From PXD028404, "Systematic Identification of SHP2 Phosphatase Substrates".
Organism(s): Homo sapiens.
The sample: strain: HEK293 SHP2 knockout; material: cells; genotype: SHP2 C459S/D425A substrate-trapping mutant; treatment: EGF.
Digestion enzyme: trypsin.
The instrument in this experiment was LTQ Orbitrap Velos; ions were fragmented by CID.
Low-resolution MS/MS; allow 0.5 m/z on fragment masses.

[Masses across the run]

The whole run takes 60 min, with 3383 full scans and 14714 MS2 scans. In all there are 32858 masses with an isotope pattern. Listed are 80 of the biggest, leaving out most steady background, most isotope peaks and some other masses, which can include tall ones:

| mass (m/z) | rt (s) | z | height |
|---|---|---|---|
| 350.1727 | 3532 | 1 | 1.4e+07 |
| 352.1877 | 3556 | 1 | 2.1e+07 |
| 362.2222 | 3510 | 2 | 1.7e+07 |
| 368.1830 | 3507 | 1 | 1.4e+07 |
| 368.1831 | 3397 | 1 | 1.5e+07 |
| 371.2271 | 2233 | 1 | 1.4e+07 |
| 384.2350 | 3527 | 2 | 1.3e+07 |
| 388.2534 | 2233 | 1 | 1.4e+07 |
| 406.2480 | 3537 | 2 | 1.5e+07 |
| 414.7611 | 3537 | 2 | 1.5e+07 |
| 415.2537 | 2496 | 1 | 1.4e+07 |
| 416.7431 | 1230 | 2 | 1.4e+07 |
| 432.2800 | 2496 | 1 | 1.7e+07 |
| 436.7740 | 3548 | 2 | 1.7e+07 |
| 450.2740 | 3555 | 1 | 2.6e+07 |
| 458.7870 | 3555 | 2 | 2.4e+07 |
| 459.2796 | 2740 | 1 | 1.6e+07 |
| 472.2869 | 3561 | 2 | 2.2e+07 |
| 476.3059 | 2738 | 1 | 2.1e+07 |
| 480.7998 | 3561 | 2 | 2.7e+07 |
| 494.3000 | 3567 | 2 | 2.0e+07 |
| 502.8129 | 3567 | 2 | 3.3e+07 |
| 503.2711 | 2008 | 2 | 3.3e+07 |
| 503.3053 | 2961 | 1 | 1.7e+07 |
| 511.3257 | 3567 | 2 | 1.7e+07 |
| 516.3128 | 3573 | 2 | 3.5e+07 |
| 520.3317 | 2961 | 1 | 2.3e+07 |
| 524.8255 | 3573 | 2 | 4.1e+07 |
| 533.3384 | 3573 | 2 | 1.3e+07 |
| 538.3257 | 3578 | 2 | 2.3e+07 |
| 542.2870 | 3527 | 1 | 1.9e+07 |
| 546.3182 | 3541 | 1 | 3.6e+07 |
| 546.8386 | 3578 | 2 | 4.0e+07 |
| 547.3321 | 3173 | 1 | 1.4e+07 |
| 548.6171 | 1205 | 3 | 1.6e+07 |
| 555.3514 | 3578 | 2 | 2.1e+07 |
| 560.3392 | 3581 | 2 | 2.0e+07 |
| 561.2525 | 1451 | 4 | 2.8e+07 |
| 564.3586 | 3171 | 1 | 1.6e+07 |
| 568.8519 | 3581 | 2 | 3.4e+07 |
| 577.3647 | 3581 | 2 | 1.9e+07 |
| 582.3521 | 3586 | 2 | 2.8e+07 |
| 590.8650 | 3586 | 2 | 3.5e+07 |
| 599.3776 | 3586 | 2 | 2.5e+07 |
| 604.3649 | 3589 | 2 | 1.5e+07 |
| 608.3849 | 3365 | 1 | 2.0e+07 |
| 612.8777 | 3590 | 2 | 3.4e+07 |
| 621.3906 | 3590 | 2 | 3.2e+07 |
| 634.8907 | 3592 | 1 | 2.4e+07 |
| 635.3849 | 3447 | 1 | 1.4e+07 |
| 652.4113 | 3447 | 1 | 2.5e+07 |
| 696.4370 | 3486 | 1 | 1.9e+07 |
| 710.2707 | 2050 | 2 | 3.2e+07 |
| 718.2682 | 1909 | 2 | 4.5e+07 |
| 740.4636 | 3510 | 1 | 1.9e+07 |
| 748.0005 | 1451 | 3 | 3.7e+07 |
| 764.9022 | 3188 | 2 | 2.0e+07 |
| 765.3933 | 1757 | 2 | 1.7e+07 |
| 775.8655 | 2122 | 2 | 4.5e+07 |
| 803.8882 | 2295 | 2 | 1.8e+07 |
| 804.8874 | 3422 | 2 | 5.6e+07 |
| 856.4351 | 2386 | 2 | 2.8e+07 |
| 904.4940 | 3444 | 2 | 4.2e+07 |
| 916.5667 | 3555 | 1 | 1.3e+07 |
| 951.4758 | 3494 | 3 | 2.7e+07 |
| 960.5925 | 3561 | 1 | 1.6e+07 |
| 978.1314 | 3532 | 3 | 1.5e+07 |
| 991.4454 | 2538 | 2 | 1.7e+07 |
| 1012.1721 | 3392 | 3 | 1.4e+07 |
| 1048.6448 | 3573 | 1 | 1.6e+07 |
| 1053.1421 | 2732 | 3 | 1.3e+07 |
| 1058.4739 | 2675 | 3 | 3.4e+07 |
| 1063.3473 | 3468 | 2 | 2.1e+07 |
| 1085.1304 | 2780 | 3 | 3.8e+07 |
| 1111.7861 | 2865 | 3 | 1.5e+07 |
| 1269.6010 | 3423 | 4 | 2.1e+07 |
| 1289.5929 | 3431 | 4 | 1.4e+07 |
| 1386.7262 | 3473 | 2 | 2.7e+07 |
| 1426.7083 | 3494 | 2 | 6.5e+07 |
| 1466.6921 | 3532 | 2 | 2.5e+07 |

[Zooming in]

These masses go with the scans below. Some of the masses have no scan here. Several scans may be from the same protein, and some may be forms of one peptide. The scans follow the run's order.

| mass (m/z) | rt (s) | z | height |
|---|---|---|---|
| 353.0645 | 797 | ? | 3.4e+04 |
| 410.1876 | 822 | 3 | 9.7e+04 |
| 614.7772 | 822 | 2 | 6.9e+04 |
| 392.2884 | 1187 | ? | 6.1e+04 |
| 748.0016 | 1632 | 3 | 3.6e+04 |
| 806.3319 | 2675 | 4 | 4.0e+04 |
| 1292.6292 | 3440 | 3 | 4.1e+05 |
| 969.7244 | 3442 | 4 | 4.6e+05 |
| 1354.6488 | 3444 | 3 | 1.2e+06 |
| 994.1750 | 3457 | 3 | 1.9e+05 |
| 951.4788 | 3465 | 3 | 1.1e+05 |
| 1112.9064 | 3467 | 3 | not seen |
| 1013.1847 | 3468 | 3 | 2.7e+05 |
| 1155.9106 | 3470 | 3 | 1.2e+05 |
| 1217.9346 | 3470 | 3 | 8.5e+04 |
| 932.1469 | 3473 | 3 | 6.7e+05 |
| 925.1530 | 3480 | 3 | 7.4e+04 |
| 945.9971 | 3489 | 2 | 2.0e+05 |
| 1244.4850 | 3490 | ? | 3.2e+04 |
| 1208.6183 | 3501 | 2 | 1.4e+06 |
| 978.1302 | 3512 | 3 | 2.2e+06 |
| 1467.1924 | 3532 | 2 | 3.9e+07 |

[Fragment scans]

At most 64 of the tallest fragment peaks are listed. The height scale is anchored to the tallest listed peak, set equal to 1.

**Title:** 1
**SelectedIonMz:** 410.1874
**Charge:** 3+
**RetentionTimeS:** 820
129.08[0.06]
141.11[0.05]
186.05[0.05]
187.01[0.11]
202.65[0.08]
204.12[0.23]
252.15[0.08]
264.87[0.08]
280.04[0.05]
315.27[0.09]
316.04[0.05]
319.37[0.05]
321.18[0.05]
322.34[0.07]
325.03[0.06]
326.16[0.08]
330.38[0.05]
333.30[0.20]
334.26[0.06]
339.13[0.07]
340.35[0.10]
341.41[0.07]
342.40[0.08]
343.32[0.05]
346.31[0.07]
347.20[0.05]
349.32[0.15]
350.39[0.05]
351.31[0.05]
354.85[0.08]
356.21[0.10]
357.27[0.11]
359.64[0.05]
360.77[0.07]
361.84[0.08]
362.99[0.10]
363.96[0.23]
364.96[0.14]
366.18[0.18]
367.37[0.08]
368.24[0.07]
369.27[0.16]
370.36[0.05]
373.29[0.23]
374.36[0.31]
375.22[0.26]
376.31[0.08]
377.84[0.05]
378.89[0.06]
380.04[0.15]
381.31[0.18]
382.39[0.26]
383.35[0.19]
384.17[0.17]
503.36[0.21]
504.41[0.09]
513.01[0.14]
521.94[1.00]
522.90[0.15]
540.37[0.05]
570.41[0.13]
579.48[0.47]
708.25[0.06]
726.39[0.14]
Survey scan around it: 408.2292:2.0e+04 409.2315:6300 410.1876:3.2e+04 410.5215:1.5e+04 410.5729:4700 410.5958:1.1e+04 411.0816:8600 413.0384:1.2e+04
Likeliest peptide: ADSHEGEVAEGK
How sure: 0.99
Protein: Docking protein 1 (DOK1, Q99704)
Assignments:
521.94: y(10)++
579.48: y(11)++
363.96: b(7)++
204.12: y(2)+
503.36: y(5)+
333.30: y(3)+
726.39: b(7)+
187.01: b(2)+
504.41: y(5)+ M+1
315.27: y(3)-H2O+
354.85: b(7)-H2O++
540.37: b(5)+

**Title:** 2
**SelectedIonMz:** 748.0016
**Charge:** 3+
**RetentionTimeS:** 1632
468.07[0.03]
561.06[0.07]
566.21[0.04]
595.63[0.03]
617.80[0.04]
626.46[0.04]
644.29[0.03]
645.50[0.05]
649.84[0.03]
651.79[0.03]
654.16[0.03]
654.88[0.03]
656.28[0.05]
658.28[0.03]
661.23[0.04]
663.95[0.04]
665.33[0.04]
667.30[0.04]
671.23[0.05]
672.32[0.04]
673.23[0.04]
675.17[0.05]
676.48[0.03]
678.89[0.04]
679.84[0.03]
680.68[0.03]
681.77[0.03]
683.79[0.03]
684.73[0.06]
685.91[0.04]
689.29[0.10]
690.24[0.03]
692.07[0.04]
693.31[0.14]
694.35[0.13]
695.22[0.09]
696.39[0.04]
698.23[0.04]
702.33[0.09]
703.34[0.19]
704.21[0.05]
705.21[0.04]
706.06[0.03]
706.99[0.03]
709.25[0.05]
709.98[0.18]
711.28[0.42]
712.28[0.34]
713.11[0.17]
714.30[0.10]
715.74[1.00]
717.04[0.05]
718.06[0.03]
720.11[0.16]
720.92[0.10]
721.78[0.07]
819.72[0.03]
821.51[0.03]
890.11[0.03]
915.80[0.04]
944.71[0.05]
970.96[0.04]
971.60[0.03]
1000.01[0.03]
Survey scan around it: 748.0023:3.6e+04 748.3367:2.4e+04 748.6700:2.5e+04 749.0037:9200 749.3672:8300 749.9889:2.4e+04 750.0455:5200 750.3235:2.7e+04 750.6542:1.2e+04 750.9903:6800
Likeliest peptide: AGQGHDVLRADS[+79.9663]HEGEVAEGK
How sure: 0.99
Protein: Docking protein 1 (DOK1, Q99704)
Assignments:
715.74: p-H3PO4+++
689.29: y(7)+
970.96: b(19)-H3PO4++
663.95: b(13)-H3PO4++
665.33: b(7)+
566.21: b(6)+
690.24: y(7)+ M+1
821.51: b(16)-H3PO4++

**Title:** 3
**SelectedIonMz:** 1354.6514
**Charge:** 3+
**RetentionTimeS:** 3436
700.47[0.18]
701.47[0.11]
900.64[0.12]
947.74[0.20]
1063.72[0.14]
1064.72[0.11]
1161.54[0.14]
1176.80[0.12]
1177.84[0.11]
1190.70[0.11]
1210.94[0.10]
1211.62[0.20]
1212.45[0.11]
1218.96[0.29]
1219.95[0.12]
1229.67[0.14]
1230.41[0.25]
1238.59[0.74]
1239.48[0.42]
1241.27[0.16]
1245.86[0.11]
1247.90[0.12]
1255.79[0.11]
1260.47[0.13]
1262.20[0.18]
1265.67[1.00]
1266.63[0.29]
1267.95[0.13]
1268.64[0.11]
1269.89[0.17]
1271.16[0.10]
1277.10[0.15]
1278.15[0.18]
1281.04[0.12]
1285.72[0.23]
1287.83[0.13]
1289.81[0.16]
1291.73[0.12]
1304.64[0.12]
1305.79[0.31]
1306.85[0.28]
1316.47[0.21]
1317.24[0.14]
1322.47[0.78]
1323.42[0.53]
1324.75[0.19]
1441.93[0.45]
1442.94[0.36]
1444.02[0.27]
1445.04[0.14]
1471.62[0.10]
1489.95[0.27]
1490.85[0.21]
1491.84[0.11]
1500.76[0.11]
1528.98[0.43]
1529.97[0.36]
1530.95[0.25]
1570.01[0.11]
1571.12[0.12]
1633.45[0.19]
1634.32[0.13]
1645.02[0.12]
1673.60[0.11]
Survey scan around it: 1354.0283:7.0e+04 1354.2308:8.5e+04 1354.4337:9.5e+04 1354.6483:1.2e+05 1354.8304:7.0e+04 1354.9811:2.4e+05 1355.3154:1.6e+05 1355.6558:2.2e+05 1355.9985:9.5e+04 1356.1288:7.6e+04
Likeliest peptide: ADSHEGEVAEGKLPSPPGPQELLDS[+79.9663]PPALYAEPLDSLR
How sure: 0.60
Other contenders: ADSHEGEVAEGKLPS[+79.9663]PPGPQELLDSPPALYAEPLDSLR (prob. 0.25); ADS[+79.9663]HEGEVAEGKLPSPPGPQELLDSPPALYAEPLDSLR (prob. 0.05)
These differ only in where the modification sits.
Protein: Docking protein 1 (DOK1, Q99704)
Assignments, taking the likeliest candidate:
1322.47: p-H3PO4+++
1441.93: y(13)+
1442.94: y(13)+ M+1
1305.79: b(13)-H2O+
1306.85: b(13)-H2O+ M+1
700.47: y(6)+
1262.20: b(25)-H3PO4++
1278.15: y(23)++
1063.72: y(9)+
1229.67: y(22)++ or y(11)-H2O+
900.64: y(8)+
1247.90: y(11)+
1176.80: y(10)+
701.47: y(6)+ M+1
1064.72: y(9)+ M+1
1177.84: y(10)+ M+1

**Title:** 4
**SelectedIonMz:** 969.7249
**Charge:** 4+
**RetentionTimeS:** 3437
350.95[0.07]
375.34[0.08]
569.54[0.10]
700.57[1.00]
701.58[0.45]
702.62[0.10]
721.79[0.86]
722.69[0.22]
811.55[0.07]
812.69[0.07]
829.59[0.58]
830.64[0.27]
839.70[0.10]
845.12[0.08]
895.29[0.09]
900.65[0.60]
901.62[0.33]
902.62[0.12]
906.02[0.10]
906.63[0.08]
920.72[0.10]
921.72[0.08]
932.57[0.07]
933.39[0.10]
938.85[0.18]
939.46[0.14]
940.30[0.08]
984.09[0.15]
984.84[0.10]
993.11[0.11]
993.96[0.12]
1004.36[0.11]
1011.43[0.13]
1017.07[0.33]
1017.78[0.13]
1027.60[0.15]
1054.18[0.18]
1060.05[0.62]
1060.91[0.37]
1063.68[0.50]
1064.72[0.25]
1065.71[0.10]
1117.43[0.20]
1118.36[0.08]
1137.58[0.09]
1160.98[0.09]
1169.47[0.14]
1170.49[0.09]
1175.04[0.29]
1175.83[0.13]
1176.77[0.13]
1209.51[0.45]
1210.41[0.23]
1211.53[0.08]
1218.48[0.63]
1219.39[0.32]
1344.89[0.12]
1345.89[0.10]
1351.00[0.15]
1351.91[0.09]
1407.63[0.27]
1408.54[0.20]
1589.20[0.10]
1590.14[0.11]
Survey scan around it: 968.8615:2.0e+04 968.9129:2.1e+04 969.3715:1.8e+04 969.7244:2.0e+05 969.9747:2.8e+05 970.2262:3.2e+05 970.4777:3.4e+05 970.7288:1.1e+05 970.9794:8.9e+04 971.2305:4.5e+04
Likeliest peptide: SHEGEVAEGKLPS[+79.9663]PPGPQELLDSPPALYAEPLDSLR
How sure: 0.85
Other contenders: S[+79.9663]HEGEVAEGKLPSPPGPQELLDSPPALYAEPLDSLR (prob. 0.05)
These differ only in where the modification sits.
Protein: Docking protein 1 (DOK1, Q99704)
Assignments, taking the likeliest candidate:
700.57: y(6)+
721.79: y(13)++
1218.48: b(23)++
900.65: y(8)+
829.59: y(7)+
1063.68: y(9)+
701.58: y(6)+ M+1
901.62: y(8)+ M+1
1175.04: b(22)++ or y(33)+++
1407.63: b(27)++
830.64: y(7)+ M+1
1064.72: y(9)+ M+1
1117.43: b(21)++
938.85: b(27)+++
1351.00: b(26)++
939.46: b(18)++
1344.89: y(12)+
1004.36: b(19)++
993.11: b(28)+++
1589.20: b(30)++
569.54: b(11)++
1345.89: y(12)+ M+1
1137.58: b(11)+
845.12: b(24)+++
375.34: y(3)+
350.95: y(6)++

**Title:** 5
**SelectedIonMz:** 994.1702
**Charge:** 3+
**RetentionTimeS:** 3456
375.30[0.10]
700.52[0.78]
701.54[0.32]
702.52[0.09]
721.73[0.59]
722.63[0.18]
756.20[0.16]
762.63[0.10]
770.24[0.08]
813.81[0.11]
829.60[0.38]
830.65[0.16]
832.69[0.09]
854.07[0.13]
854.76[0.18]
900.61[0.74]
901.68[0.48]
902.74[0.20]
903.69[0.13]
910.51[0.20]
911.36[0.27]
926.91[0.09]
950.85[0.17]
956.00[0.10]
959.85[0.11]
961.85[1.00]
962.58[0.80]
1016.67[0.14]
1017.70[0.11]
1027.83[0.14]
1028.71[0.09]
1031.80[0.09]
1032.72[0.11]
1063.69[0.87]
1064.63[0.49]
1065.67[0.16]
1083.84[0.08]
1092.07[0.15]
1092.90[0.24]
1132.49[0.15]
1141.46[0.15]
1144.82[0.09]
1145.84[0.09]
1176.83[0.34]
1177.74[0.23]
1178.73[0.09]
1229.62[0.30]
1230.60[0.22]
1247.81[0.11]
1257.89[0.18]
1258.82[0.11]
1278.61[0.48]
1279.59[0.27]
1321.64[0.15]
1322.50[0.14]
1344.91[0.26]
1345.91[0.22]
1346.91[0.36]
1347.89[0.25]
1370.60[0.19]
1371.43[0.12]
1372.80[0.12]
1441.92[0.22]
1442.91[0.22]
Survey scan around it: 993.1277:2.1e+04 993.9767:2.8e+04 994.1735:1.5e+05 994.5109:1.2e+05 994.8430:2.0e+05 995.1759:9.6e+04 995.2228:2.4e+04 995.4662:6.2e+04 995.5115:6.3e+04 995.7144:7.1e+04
Against scan 4, this peptide measures about 895.38 Da lighter. Shared peaks include scan 4's y(3)+, y(6)+, y(7)+, y(8)+, y(9)+ and y(12)+. Moved by the same mass, divided by the ion's charge: scan 4's b(27)++ to 959.85 (b(18)++ here), b(30)++ to 1141.46 (b(21)++ here).
Likeliest peptide: KLPSPPGPQELLDS[+79.9663]PPALYAEPLDSLR
How sure: 0.95
Protein: Docking protein 1 (DOK1, Q99704)
Assignments:
961.85: p-H3PO4+++
1063.69: y(9)+
700.52: y(6)+
900.61: y(8)+
721.73: y(13)++ or b(14)-H3PO4++
1064.63: y(9)+ M+1
1278.61: y(23)++
901.68: y(8)+ M+1
829.60: y(7)+
1176.83: y(10)+
701.54: y(6)+ M+1
1344.91: y(12)+
1177.74: y(10)+ M+1
1441.92: y(13)+
1345.91: y(12)+ M+1
1442.91: y(13)+ M+1
1370.60: y(25)++
1257.89: b(12)+
950.85: b(18)-H2O++
830.65: y(7)+ M+1
756.20: y(14)-H3PO4++
1321.64: y(24)++ or y(25)-H3PO4++
1141.46: b(21)++
1027.83: b(20)-H3PO4++
1372.80: b(13)+
959.85: b(18)++
1247.81: y(11)+
1258.82: b(12)+ M+1
375.30: y(3)+
1144.82: b(11)+
770.24: b(15)-H3PO4++

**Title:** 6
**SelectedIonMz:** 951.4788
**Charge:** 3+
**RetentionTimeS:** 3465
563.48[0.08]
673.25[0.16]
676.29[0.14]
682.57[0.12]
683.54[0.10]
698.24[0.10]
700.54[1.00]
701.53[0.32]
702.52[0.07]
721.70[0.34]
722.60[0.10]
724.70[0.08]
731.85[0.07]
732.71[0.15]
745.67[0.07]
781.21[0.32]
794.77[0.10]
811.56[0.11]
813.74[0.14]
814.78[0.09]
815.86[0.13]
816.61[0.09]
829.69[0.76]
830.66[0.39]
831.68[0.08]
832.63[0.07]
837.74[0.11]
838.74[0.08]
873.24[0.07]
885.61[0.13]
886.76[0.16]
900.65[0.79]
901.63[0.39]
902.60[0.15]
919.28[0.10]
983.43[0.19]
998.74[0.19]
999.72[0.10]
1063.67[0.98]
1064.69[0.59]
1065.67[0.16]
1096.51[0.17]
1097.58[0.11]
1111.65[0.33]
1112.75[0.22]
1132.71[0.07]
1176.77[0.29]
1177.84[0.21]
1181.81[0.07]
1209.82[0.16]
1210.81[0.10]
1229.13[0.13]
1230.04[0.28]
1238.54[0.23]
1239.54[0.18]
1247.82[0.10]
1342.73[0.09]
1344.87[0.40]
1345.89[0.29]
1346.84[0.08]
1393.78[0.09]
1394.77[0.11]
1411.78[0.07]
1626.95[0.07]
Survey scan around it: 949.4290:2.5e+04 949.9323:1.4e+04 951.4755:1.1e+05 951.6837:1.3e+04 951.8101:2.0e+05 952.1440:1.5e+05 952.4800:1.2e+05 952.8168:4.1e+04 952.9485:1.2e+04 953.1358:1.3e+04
Relative to scan 5, the neutral mass is about 128.07 Da lighter. Recurring here: scan 5's y(6)+, y(7)+, y(8)+, y(9)+, y(10)+, y(11)+ and y(12)+.
Likeliest peptide: LPS[+79.9663]PPGPQELLDSPPALYAEPLDSLR
How sure: 0.99
Protein: Docking protein 1 (DOK1, Q99704)
Assignments:
700.54: y(6)+
1063.67: y(9)+
900.65: y(8)+
829.69: y(7)+
1064.69: y(9)+ M+1
1344.87: y(12)+
901.63: y(8)+ M+1
830.66: y(7)+ M+1
721.70: y(13)++
1111.65: b(11)-H3PO4+
701.53: y(6)+ M+1
1176.77: y(10)+
1345.89: y(12)+ M+1
1238.54: y(23)++
1177.84: y(10)+ M+1
983.43: b(9)+
998.74: b(10)-H3PO4+
1096.51: b(10)+
886.76: b(17)-H2O++
1209.82: b(11)+
673.25: y(12)++
885.61: b(9)-H3PO4+
682.57: y(6)-H2O+
1097.58: b(10)+ M+1
811.56: y(7)-H2O+
1394.77: b(13)-NH3+
999.72: b(10)-H3PO4+ M+1
1247.82: y(11)+
919.28: p-H3PO4+++
1210.81: b(11)+ M+1
1393.78: b(13)-H2O+
1411.78: b(13)+
1626.95: y(15)-NH3+

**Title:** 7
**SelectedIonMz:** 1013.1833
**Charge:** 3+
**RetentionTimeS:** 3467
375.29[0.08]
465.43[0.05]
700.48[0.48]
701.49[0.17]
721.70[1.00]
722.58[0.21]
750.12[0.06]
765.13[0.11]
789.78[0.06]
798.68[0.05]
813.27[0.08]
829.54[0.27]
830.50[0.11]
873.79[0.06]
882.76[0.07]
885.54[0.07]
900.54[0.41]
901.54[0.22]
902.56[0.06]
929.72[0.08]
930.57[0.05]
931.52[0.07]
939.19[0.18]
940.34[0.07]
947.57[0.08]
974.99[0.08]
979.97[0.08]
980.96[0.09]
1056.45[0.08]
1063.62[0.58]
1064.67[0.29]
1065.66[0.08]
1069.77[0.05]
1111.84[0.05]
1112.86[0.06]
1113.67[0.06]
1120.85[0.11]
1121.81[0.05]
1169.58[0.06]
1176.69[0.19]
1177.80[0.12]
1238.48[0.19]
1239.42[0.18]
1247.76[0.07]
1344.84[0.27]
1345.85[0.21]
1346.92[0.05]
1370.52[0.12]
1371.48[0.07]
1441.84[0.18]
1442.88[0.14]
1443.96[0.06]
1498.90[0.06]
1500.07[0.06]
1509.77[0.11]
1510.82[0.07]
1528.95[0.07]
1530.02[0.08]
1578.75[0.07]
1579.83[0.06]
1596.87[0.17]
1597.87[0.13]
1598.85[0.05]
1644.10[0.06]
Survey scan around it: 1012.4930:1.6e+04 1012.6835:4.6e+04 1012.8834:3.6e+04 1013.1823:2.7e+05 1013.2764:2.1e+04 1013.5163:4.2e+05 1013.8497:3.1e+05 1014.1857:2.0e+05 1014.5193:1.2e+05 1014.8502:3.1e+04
Compared with scan 5, this peptide measures about 57.04 Da heavier. Recurring here: scan 5's y(7)+, y(8)+, y(9)+, y(10)+, y(11)+, y(12)+, y(13)+ and y(25)++.
Likeliest peptide: GKLPS[+79.9663]PPGPQELLDSPPALYAEPLDSLR
How sure: 0.98
Protein: Docking protein 1 (DOK1, Q99704)
Assignments:
721.70: y(13)++
1063.62: y(9)+
700.48: y(6)+
900.54: y(8)+
1064.67: y(9)+ M+1
829.54: y(7)+
1344.84: y(12)+
901.54: y(8)+ M+1
1345.85: y(12)+ M+1
1176.69: y(10)+
1238.48: y(23)++
1441.84: y(13)+
939.19: b(19)-H3PO4++
1596.87: b(15)+
701.49: y(6)+ M+1
1442.88: y(13)+ M+1
1597.87: b(15)+ M+1
1177.80: y(10)+ M+1
1370.52: y(25)++
830.50: y(7)+ M+1
1120.85: b(22)-H3PO4++
765.13: y(14)++
1509.77: b(14)+
980.96: p-H3PO4+++
1056.45: b(21)-H3PO4++
375.29: y(3)+
1530.02: y(14)+ M+1
1247.76: y(11)+
1528.95: y(14)+
931.52: b(18)++
882.76: b(18)-H3PO4++
1578.75: b(15)-H2O+
1498.90: b(15)-H3PO4+
1112.86: y(20)++
1500.07: b(15)-H3PO4+ M+1
750.12: b(15)-H3PO4++
798.68: b(16)-H3PO4++
465.43: b(5)-H3PO4+
1069.77: b(20)++

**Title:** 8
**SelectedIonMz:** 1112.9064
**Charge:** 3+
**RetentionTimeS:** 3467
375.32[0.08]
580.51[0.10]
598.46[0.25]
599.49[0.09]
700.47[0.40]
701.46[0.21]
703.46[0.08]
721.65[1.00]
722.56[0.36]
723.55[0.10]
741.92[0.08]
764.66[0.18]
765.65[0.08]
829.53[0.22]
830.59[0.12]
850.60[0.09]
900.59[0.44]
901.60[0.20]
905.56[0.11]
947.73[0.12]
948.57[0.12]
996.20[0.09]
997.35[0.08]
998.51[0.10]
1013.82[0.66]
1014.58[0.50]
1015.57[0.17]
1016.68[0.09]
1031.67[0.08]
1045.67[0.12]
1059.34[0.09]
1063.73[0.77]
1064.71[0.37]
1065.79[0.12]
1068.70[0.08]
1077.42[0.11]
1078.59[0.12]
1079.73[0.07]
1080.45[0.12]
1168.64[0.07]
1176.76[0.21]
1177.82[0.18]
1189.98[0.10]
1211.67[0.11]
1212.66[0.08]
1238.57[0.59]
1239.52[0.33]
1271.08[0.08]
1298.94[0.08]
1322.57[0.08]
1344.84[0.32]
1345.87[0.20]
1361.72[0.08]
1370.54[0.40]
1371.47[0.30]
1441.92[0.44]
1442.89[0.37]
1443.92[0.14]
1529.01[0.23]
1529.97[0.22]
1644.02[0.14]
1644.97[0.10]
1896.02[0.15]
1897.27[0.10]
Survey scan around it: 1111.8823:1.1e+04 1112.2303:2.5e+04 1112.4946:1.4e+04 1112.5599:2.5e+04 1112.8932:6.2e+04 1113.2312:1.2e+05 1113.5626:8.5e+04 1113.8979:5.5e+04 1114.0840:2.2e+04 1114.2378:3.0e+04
Compared with scan 7, the neutral mass is about 299.17 Da heavier. The peaks in common include that scan's y(9)+, y(10)+, y(12)+, y(13)+, y(13)++, y(14)+, y(23)++ and y(25)++. Moved by the same mass: that scan's b(15)+ to 1896.02 (b(18)+ here).
Likeliest peptide: VAEGKLPS[+79.9663]PPGPQELLDSPPALYAEPLDSLR
How sure: 0.98
Protein: Docking protein 1 (DOK1, Q99704)
Assignments:
721.65: y(13)++
1063.73: y(9)+
1238.57: y(23)++
900.59: y(8)+
1441.92: y(13)+
700.47: y(6)+
1370.54: y(25)++
1442.89: y(13)+ M+1
1064.71: y(9)+ M+1
1344.84: y(12)+
598.46: b(6)+
1529.01: y(14)+
1529.97: y(14)+ M+1
829.53: y(7)+
1176.76: y(10)+
701.46: y(6)+ M+1
901.60: y(8)+ M+1
1345.87: y(12)+ M+1
1177.82: y(10)+ M+1
1896.02: b(18)+
1644.02: y(15)+
1045.67: b(20)++ or y(9)-H2O+
830.59: y(7)+ M+1
1080.45: p-H3PO4+++
1189.98: y(22)++
580.51: b(6)-H2O+
1644.97: y(15)+ M+1
599.49: b(6)+ M+1
741.92: b(15)-H3PO4++
375.32: y(3)+

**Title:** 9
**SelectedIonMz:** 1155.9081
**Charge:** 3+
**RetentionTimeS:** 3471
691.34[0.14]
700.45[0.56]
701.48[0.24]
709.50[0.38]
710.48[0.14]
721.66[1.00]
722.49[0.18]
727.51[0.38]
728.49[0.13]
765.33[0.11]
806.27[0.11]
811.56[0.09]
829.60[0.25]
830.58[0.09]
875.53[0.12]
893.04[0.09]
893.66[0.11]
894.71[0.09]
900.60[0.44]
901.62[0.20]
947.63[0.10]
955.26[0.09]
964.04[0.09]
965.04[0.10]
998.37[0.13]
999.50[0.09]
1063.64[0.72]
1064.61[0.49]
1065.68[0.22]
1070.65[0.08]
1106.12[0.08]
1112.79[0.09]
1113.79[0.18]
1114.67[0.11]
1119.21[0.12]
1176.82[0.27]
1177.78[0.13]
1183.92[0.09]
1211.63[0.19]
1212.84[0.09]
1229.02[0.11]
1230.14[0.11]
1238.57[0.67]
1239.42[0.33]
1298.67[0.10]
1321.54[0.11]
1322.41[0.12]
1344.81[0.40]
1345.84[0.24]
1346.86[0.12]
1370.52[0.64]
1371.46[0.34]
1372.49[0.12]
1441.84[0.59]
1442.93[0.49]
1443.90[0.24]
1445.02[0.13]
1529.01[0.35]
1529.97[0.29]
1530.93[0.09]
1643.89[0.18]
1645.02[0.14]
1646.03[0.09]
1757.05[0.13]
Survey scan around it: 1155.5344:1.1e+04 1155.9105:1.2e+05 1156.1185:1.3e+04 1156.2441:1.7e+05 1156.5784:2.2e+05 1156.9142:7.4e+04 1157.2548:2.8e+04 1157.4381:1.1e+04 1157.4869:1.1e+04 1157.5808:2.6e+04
Relative to scan 8, the neutral mass is about 129.01 Da heavier. Shared peaks include scan 8's y(10)+, y(12)+, y(13)+, y(13)++, y(14)+, y(15)+, y(23)++ and y(25)++. Moved by the same mass: scan 8's b(6)+ to 727.51 (b(7)+ here).
Likeliest peptide: EVAEGKLPS[+79.9663]PPGPQELLDSPPALYAEPLDSLR
How sure: 0.90
Protein: Docking protein 1 (DOK1, Q99704)
Assignments:
721.66: y(13)++
1063.64: y(9)+
1238.57: y(23)++
1370.52: y(25)++
1441.84: y(13)+
700.45: y(6)+
1442.93: y(13)+ M+1
1064.61: y(9)+ M+1
900.60: y(8)+
1344.81: y(12)+
709.50: b(7)-H2O+
727.51: b(7)+
1529.01: y(14)+
1529.97: y(14)+ M+1
1176.82: y(10)+
829.60: y(7)+
1345.84: y(12)+ M+1
701.48: y(6)+ M+1
901.62: y(8)+ M+1
1643.89: y(15)+
1645.02: y(15)+ M+1
728.49: b(7)+ M+1
1757.05: y(16)+
1177.78: y(10)+ M+1
893.66: b(9)-H3PO4+
830.58: y(7)+ M+1
1112.79: y(20)++
964.04: b(19)-H3PO4++
811.56: y(7)-H2O+
1070.65: b(10)-H2O+

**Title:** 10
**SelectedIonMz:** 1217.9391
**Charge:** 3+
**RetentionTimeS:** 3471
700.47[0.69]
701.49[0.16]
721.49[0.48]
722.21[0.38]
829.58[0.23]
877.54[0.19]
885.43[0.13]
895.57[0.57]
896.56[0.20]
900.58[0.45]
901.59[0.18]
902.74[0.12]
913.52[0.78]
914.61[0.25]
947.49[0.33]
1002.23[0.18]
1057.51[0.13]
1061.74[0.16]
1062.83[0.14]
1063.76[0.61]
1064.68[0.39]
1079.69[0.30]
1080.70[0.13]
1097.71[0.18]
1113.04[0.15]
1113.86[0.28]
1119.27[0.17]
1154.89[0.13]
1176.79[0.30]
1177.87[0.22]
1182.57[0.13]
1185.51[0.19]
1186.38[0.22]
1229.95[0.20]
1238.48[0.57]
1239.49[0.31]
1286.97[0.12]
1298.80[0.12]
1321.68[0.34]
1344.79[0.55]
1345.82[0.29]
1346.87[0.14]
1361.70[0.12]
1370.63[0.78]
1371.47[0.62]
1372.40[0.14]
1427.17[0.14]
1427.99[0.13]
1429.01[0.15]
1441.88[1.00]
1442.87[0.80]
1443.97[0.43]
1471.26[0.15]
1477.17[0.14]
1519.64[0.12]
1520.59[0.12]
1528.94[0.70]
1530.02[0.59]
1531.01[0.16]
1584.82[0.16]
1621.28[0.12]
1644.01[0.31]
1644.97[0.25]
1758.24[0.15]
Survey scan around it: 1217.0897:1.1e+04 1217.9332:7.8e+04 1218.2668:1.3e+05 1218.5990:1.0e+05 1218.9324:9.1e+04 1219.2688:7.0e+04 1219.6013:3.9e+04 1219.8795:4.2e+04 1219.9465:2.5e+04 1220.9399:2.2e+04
Likeliest peptide: EGEVAEGKLPSPPGPQELLDS[+79.9663]PPALYAEPLDSLR
How sure: 0.45
Other contenders: EGEVAEGKLPS[+79.9663]PPGPQELLDSPPALYAEPLDSLR (prob. 0.40)
These differ only in where the modification sits.
Protein: Docking protein 1 (DOK1, Q99704)
Assignments, taking the likeliest candidate:
1441.88: y(13)+
1442.87: y(13)+ M+1
913.52: b(9)+
1370.63: y(25)++
700.47: y(6)+
1063.76: y(9)+
895.57: b(9)-H2O+
1238.48: b(24)++
1344.79: y(12)+
721.49: y(13)++
900.58: y(8)+
1064.68: y(9)+ M+1
1321.68: y(24)++
1176.79: y(10)+
1345.82: y(12)+ M+1
914.61: b(9)+ M+1
829.58: y(7)+
1177.87: y(10)+ M+1
1229.95: y(22)++ or b(24)-H2O++
1185.51: p-H3PO4+++
901.59: y(8)+ M+1
701.49: y(6)+ M+1
1113.04: y(31)+++
1477.17: b(28)++
1154.89: b(22)++
1519.64: y(28)++

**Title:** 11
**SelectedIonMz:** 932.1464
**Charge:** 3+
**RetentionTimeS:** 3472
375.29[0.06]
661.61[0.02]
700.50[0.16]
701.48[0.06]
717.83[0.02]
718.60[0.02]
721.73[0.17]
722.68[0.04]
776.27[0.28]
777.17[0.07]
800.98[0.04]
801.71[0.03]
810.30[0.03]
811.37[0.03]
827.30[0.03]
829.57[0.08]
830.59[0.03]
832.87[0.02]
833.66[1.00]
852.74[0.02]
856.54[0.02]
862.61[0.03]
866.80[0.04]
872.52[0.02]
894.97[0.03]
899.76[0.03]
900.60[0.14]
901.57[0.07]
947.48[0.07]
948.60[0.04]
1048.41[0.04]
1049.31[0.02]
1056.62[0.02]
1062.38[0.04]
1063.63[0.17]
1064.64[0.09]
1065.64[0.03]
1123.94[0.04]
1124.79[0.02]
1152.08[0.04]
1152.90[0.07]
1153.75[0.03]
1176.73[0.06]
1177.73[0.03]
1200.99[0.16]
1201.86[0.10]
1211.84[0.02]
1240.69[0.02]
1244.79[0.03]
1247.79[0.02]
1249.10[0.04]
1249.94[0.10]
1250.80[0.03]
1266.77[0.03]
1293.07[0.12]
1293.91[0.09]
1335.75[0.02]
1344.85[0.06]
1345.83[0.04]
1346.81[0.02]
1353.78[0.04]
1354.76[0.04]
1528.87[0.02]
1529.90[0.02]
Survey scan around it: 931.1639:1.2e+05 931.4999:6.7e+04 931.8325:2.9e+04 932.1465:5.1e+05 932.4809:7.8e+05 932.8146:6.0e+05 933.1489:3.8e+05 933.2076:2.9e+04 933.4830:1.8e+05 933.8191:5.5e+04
Against scan 6, the neutral mass is about 58.00 Da lighter. Recurring here: that scan's y(6)+, y(7)+, y(8)+, y(9)+, y(10)+, y(11)+, y(12)+ and y(13)++. Moved by the same mass: that scan's b(13)+ to 1353.78.
Likeliest peptide: LPSPPGPQELLDSPPALYAEPLDSLR with a sodium ion in place of a proton (+21.982 Da) (unlocalised)
How sure: 0.90
Protein: Docking protein 1 (DOK1, Q99704)
Assignments:
1063.63: y(9)+
721.73: y(13)++
1200.99: y(22)++
700.50: y(6)+
900.60: y(8)+
1293.07: y(24)++
1064.64: y(9)+ M+1
829.57: y(7)+
901.57: y(8)+ M+1
701.48: y(6)+ M+1
1344.85: y(12)+
1176.73: y(10)+
375.29: y(3)+
1353.78: b(13)+
1345.83: y(12)+ M+1
800.98: b(16)-H2O++
1152.08: y(21)++
1354.76: b(13)+ M+1
1177.73: y(10)+ M+1
830.59: y(7)+ M+1
1266.77: b(12)+
1528.87: y(14)+
1335.75: b(13)-H2O+
1247.79: y(11)+

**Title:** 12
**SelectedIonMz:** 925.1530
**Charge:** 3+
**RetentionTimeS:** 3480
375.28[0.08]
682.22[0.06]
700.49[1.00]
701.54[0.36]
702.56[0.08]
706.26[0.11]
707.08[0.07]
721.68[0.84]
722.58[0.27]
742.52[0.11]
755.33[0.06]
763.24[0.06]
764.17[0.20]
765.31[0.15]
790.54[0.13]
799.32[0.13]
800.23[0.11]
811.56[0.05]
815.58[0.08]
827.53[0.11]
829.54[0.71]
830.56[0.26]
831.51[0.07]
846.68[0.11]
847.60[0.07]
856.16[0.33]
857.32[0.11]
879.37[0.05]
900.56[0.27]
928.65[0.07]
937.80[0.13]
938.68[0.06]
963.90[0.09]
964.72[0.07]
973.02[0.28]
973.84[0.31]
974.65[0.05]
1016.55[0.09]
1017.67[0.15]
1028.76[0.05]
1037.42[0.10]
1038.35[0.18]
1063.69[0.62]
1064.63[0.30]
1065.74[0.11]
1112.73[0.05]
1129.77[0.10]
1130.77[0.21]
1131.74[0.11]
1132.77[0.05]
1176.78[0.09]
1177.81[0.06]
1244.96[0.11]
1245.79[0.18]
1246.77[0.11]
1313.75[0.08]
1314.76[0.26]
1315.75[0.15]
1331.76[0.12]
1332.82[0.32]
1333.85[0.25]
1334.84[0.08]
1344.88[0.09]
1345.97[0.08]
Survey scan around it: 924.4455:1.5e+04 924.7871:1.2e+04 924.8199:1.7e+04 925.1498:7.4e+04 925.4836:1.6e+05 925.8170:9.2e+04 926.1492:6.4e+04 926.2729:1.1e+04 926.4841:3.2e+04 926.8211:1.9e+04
Relative to scan 11, this peptide measures about 20.98 Da lighter. The peaks in common include scan 11's y(3)+, y(6)+, y(7)+, y(8)+, y(9)+, y(10)+, y(12)+ and y(13)++. Shifted by that mass: that scan's b(12)+ to 1245.79, b(13)+ to 1332.82.
Likeliest peptide: LPSPPGPQ[+0.9840]ELLDSPPALYAEPLDSLR
How sure: 0.65
Protein: Docking protein 1 (DOK1, Q99704), if the peptide is right
Assignments:
700.49: y(6)+
721.68: y(13)++
829.54: y(7)+
1063.69: y(9)+
701.54: y(6)+ M+1
856.16: b(17)++
1332.82: b(13)+
973.02: b(19)++
900.56: y(8)+
830.56: y(7)+ M+1
1314.76: b(13)-H2O+
1333.85: b(13)+ M+1
1130.77: b(11)+
764.17: b(15)++
1245.79: b(12)+
1315.75: b(13)-H2O+ M+1
1017.67: b(10)+
790.54: b(16)-H2O++
937.80: b(18)++
1131.74: b(11)+ M+1
1246.77: b(12)+ M+1
1176.78: y(10)+
1344.88: y(12)+
375.28: y(3)+
1345.97: y(12)+ M+1
928.65: b(18)-H2O++
1177.81: y(10)+ M+1
1112.73: b(11)-H2O+
811.56: y(7)-H2O+
1028.76: b(20)-H2O++
879.37: y(16)++

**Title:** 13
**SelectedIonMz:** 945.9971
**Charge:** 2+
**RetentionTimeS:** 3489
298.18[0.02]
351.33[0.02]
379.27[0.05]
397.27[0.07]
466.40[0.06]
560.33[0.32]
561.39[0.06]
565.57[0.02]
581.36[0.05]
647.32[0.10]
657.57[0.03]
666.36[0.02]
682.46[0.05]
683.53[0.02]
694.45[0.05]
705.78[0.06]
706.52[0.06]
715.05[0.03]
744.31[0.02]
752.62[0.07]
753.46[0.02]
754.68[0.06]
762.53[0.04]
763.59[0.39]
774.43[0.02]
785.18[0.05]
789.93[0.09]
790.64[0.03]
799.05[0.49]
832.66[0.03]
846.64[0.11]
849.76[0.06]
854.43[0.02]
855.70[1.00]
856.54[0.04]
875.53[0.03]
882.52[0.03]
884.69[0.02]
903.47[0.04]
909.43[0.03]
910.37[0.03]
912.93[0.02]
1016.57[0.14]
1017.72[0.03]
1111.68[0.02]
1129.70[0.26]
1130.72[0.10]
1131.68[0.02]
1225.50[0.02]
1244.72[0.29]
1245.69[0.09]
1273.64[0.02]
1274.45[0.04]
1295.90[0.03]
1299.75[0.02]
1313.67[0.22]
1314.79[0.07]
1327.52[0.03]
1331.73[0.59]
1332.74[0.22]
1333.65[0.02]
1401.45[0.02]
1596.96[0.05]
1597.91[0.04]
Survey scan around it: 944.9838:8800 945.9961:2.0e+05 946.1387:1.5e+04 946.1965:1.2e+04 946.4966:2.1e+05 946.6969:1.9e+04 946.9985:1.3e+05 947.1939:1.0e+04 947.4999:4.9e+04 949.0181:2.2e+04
Likeliest peptide: LPSPPGPQELLDSPPALY
How sure: 0.99
Protein: Docking protein 1 (DOK1, Q99704)
Assignments:
1331.73: b(13)+
560.33: y(5)+
1244.72: b(12)+
1129.70: b(11)+
1313.67: b(13)-H2O+
1332.74: b(13)+ M+1
1016.57: b(10)+
1130.72: b(11)+ M+1
647.32: y(6)+
1245.69: y(11)+
561.39: y(5)+ M+1
1596.96: b(16)+
1597.91: b(16)+ M+1
762.53: y(7)+
903.47: b(9)+
1017.72: b(10)+ M+1
875.53: y(8)+
1111.68: b(11)-H2O+
298.18: b(3)+
774.43: b(8)+
744.31: y(7)-H2O+

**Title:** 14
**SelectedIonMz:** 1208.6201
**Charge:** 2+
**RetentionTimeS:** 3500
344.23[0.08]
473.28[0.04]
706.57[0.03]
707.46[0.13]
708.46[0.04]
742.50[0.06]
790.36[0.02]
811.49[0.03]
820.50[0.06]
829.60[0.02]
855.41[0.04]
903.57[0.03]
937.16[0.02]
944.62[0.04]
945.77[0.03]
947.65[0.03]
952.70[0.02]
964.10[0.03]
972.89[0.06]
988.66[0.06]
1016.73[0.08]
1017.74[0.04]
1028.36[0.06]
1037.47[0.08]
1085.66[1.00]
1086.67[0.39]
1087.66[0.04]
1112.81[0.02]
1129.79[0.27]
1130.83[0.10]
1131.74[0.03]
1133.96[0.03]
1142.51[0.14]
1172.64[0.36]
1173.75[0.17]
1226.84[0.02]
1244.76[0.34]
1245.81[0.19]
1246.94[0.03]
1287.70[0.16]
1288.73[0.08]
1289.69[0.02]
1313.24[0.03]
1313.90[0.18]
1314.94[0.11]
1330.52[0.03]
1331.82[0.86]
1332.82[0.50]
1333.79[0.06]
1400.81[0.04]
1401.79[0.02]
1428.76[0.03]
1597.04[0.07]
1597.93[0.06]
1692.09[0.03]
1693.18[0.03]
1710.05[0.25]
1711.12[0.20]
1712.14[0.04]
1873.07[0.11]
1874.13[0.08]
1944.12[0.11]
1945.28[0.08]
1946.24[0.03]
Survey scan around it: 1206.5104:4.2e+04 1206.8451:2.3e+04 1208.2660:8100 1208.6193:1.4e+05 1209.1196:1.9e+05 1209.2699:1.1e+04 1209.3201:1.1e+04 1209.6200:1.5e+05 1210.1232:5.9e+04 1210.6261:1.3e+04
Relative to scan 13, this peptide measures about 525.25 Da heavier. The peaks in common include that scan's b(9)+, b(10)+, b(11)+, b(12)+, b(13)+ and b(16)+. Shifted by that mass: that scan's y(5)+ to 1085.66 (y(10)+ here), y(6)+ to 1172.64 (y(11)+ here), y(7)+ to 1287.70 (y(12)+ here).
Likeliest peptide: LPSPPGPQELLDSPPALYAEPLD
How sure: 0.99
Protein: Docking protein 1 (DOK1, Q99704)
Assignments:
1085.66: y(10)+
1331.82: b(13)+
1332.82: b(13)+ M+1
1086.67: y(10)+ M+1
1172.64: y(11)+
1244.76: b(12)+
1129.79: b(11)+
1710.05: b(17)+
1711.12: b(17)+ M+1
1245.81: b(12)+ M+1
1313.90: b(13)-H2O+
1173.75: y(11)+ M+1
1287.70: y(12)+
707.46: y(6)+
1873.07: b(18)+
1944.12: b(19)+
1314.94: b(13)-H2O+ M+1
1130.83: b(11)+ M+1
1016.73: b(10)+
1874.13: b(18)+ M+1
1945.28: b(19)+ M+1
344.23: y(3)+
1288.73: y(12)+ M+1
1597.04: b(16)+
820.50: y(7)+
1597.93: b(16)+ M+1
473.28: y(4)+
1017.74: b(10)+ M+1
708.46: y(6)+ M+1
1692.09: b(17)-H2O+
1693.18: b(17)-H2O+ M+1
1428.76: b(14)+
903.57: b(9)+
1226.84: b(12)-H2O+
1112.81: b(11)-NH3+

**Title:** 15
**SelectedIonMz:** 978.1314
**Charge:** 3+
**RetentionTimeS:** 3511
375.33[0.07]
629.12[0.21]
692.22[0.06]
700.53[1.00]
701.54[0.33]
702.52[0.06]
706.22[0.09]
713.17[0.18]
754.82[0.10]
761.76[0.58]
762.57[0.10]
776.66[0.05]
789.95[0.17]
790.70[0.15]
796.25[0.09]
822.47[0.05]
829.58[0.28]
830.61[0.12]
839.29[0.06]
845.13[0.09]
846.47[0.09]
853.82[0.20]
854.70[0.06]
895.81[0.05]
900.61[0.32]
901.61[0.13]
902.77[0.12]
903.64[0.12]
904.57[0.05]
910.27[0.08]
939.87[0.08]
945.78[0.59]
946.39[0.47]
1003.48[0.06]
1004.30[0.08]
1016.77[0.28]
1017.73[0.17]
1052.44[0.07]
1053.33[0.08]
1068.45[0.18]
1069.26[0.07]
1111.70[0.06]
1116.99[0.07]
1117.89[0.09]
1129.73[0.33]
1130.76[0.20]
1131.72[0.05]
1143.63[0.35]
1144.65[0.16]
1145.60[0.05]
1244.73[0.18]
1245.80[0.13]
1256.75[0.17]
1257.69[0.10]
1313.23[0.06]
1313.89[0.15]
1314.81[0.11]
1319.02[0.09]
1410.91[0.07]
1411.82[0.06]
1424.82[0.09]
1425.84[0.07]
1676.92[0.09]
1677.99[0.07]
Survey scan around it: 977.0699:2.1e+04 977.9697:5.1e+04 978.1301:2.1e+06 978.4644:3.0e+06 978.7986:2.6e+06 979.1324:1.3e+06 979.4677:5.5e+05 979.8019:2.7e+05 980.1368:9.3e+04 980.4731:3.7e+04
Relative to scan 6, the neutral mass is about 79.96 Da heavier. The peaks in common include that scan's b(13)+, y(6)+, y(7)+ and y(8)+. Moved by the same mass, divided by the ion's charge: that scan's y(9)+ to 1143.63, y(10)+ to 1256.75, y(12)+ to 1424.82, y(12)++ to 713.17, y(13)++ to 761.76.
Likeliest peptide: LPSPPGPQELLDS[+79.9663]PPALY[+79.9663]AEPLDSLR
How sure: 0.90
Protein: Docking protein 1 (DOK1, Q99704)
Assignments:
700.53: y(6)+
945.78: p-H3PO4+++
761.76: y(13)++
1143.63: y(9)+
701.54: y(6)+ M+1
1129.73: b(11)+
900.61: y(8)+
1016.77: b(10)+
829.58: y(7)+
629.12: y(10)++
1130.76: b(11)+ M+1
1244.73: b(12)+
1068.45: b(20)-H3PO4++
713.17: y(12)++
1017.73: b(10)+ M+1
789.95: b(16)-H3PO4++
1256.75: y(10)+
1144.65: y(9)+ M+1
1245.80: b(12)+ M+1
901.61: y(8)+ M+1
830.61: y(7)+ M+1
1257.69: y(10)+ M+1
754.82: b(14)++ or b(15)-H3PO4++
846.47: b(17)-H3PO4++
845.13: y(14)++
706.22: b(14)-H3PO4++
1676.92: b(16)+
796.25: y(14)-H3PO4++
1424.82: y(12)+
910.27: y(16)-H3PO4++
1677.99: b(16)+ M+1
1425.84: y(12)+ M+1
375.33: y(3)+
1410.91: b(14)-H3PO4+
1003.48: b(19)-H3PO4++
1411.82: b(13)+
1111.70: b(11)-H2O+
839.29: b(16)++
895.81: b(17)++

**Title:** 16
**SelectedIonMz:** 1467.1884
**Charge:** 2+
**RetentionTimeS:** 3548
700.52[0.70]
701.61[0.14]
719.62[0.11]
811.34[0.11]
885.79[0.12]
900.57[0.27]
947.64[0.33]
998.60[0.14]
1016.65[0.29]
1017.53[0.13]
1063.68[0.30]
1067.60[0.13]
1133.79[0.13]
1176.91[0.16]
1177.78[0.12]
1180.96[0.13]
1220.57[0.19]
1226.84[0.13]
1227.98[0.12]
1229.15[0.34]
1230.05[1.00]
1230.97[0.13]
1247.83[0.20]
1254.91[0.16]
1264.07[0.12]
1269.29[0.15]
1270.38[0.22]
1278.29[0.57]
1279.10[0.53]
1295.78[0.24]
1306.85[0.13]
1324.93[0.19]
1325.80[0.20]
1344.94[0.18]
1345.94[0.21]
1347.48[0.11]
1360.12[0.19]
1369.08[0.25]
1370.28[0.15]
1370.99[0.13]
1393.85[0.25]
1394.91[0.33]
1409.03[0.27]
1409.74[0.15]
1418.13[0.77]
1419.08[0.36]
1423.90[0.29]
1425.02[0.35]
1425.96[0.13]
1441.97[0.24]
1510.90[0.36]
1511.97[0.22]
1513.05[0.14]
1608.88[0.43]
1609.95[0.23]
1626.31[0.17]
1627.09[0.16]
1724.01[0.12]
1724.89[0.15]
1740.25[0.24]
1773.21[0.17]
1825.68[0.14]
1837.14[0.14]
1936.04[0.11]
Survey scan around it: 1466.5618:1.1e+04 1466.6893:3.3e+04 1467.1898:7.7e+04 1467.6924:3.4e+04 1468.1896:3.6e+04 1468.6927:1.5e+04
Likeliest peptide: LPS[+79.9663]PPGPQELLDS[+79.9663]PPALYAEPLDSLR isolated at M+1
How sure: 0.80
Other contenders: LPS[+79.9663]PPGPQ[+0.9840]ELLDS[+79.9663]PPALYAEPLDSLR (prob. 0.20)
The 1 Da shift has two readings: isotope or deamidation.
Protein: Docking protein 1 (DOK1, Q99704)
Assignments, taking the likeliest candidate:
1230.05: y(22)++
1418.13: p-H3PO4++
700.52: y(6)+
1278.29: y(23)++
1608.88: y(14)+
1510.90: y(14)-H3PO4+
1063.68: y(9)+
1423.90: y(13)-H2O+
900.57: y(8)+
1441.97: y(13)+
1609.95: y(14)+ M+1
1511.97: y(14)-H3PO4+ M+1
1247.83: y(11)+
1344.94: y(12)+
1724.89: y(15)+ M+1
701.61: y(6)+ M+1
998.60: b(10)-H3PO4+
1226.84: b(12)-H3PO4+
1180.96: y(22)-H3PO4++ or y(21)++
1227.98: b(12)-H3PO4+ M+1
1724.01: y(15)+

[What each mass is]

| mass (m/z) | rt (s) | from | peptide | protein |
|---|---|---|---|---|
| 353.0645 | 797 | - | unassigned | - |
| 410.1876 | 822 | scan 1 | ADSHEGEVAEGK | DOK1 |
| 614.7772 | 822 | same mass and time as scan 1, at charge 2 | ADSHEGEVAEGK | DOK1 |
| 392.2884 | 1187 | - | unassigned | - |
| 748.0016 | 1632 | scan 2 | AGQGHDVLRADS[+79.9663]HEGEVAEGK | DOK1 |
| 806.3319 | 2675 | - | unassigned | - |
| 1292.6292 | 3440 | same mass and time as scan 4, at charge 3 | SHEGEVAEGKLPS[+79.9663]PPGPQELLDSPPALYAEPLDSLR (site uncertain) | DOK1 |
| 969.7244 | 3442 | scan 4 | SHEGEVAEGKLPS[+79.9663]PPGPQELLDSPPALYAEPLDSLR (site uncertain) | DOK1 |
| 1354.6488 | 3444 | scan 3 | ADSHEGEVAEGKLPSPPGPQELLDS[+79.9663]PPALYAEPLDSLR (site uncertain) | DOK1 |
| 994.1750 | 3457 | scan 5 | KLPSPPGPQELLDS[+79.9663]PPALYAEPLDSLR | DOK1 |
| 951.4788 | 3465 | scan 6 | LPS[+79.9663]PPGPQELLDSPPALYAEPLDSLR | DOK1 |
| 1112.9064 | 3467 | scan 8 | VAEGKLPS[+79.9663]PPGPQELLDSPPALYAEPLDSLR | DOK1 |
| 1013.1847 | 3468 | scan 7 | GKLPS[+79.9663]PPGPQELLDSPPALYAEPLDSLR | DOK1 |
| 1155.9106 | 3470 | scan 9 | EVAEGKLPS[+79.9663]PPGPQELLDSPPALYAEPLDSLR | DOK1 |
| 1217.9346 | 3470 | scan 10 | EGEVAEGKLPSPPGPQELLDS[+79.9663]PPALYAEPLDSLR (site uncertain) | DOK1 |
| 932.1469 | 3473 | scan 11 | LPSPPGPQELLDSPPALYAEPLDSLR with a sodium ion in place of a proton (+21.982 Da) (unlocalised) | DOK1 |
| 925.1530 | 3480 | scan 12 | LPSPPGPQ[+0.9840]ELLDSPPALYAEPLDSLR (uncertain) | DOK1, if the peptide is right |
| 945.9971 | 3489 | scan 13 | LPSPPGPQELLDSPPALY | DOK1 |
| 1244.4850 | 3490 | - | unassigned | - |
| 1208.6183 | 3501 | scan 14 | LPSPPGPQELLDSPPALYAEPLD | DOK1 |
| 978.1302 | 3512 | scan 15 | LPSPPGPQELLDS[+79.9663]PPALY[+79.9663]AEPLDSLR | DOK1 |
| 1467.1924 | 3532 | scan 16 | LPS[+79.9663]PPGPQELLDS[+79.9663]PPALYAEPLDSLR isolated at M+1 (uncertain) | DOK1 |

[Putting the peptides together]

- Scans 1, 2, 3, 4, 5, 6, 7, 8, 9, 10, 11, 13, 14, 15 and 16: 12 peptides of Docking protein 1 (DOK1, Q99704). These scans cover residues 258-304 of its 481 residues. Scan 12 may belong here too.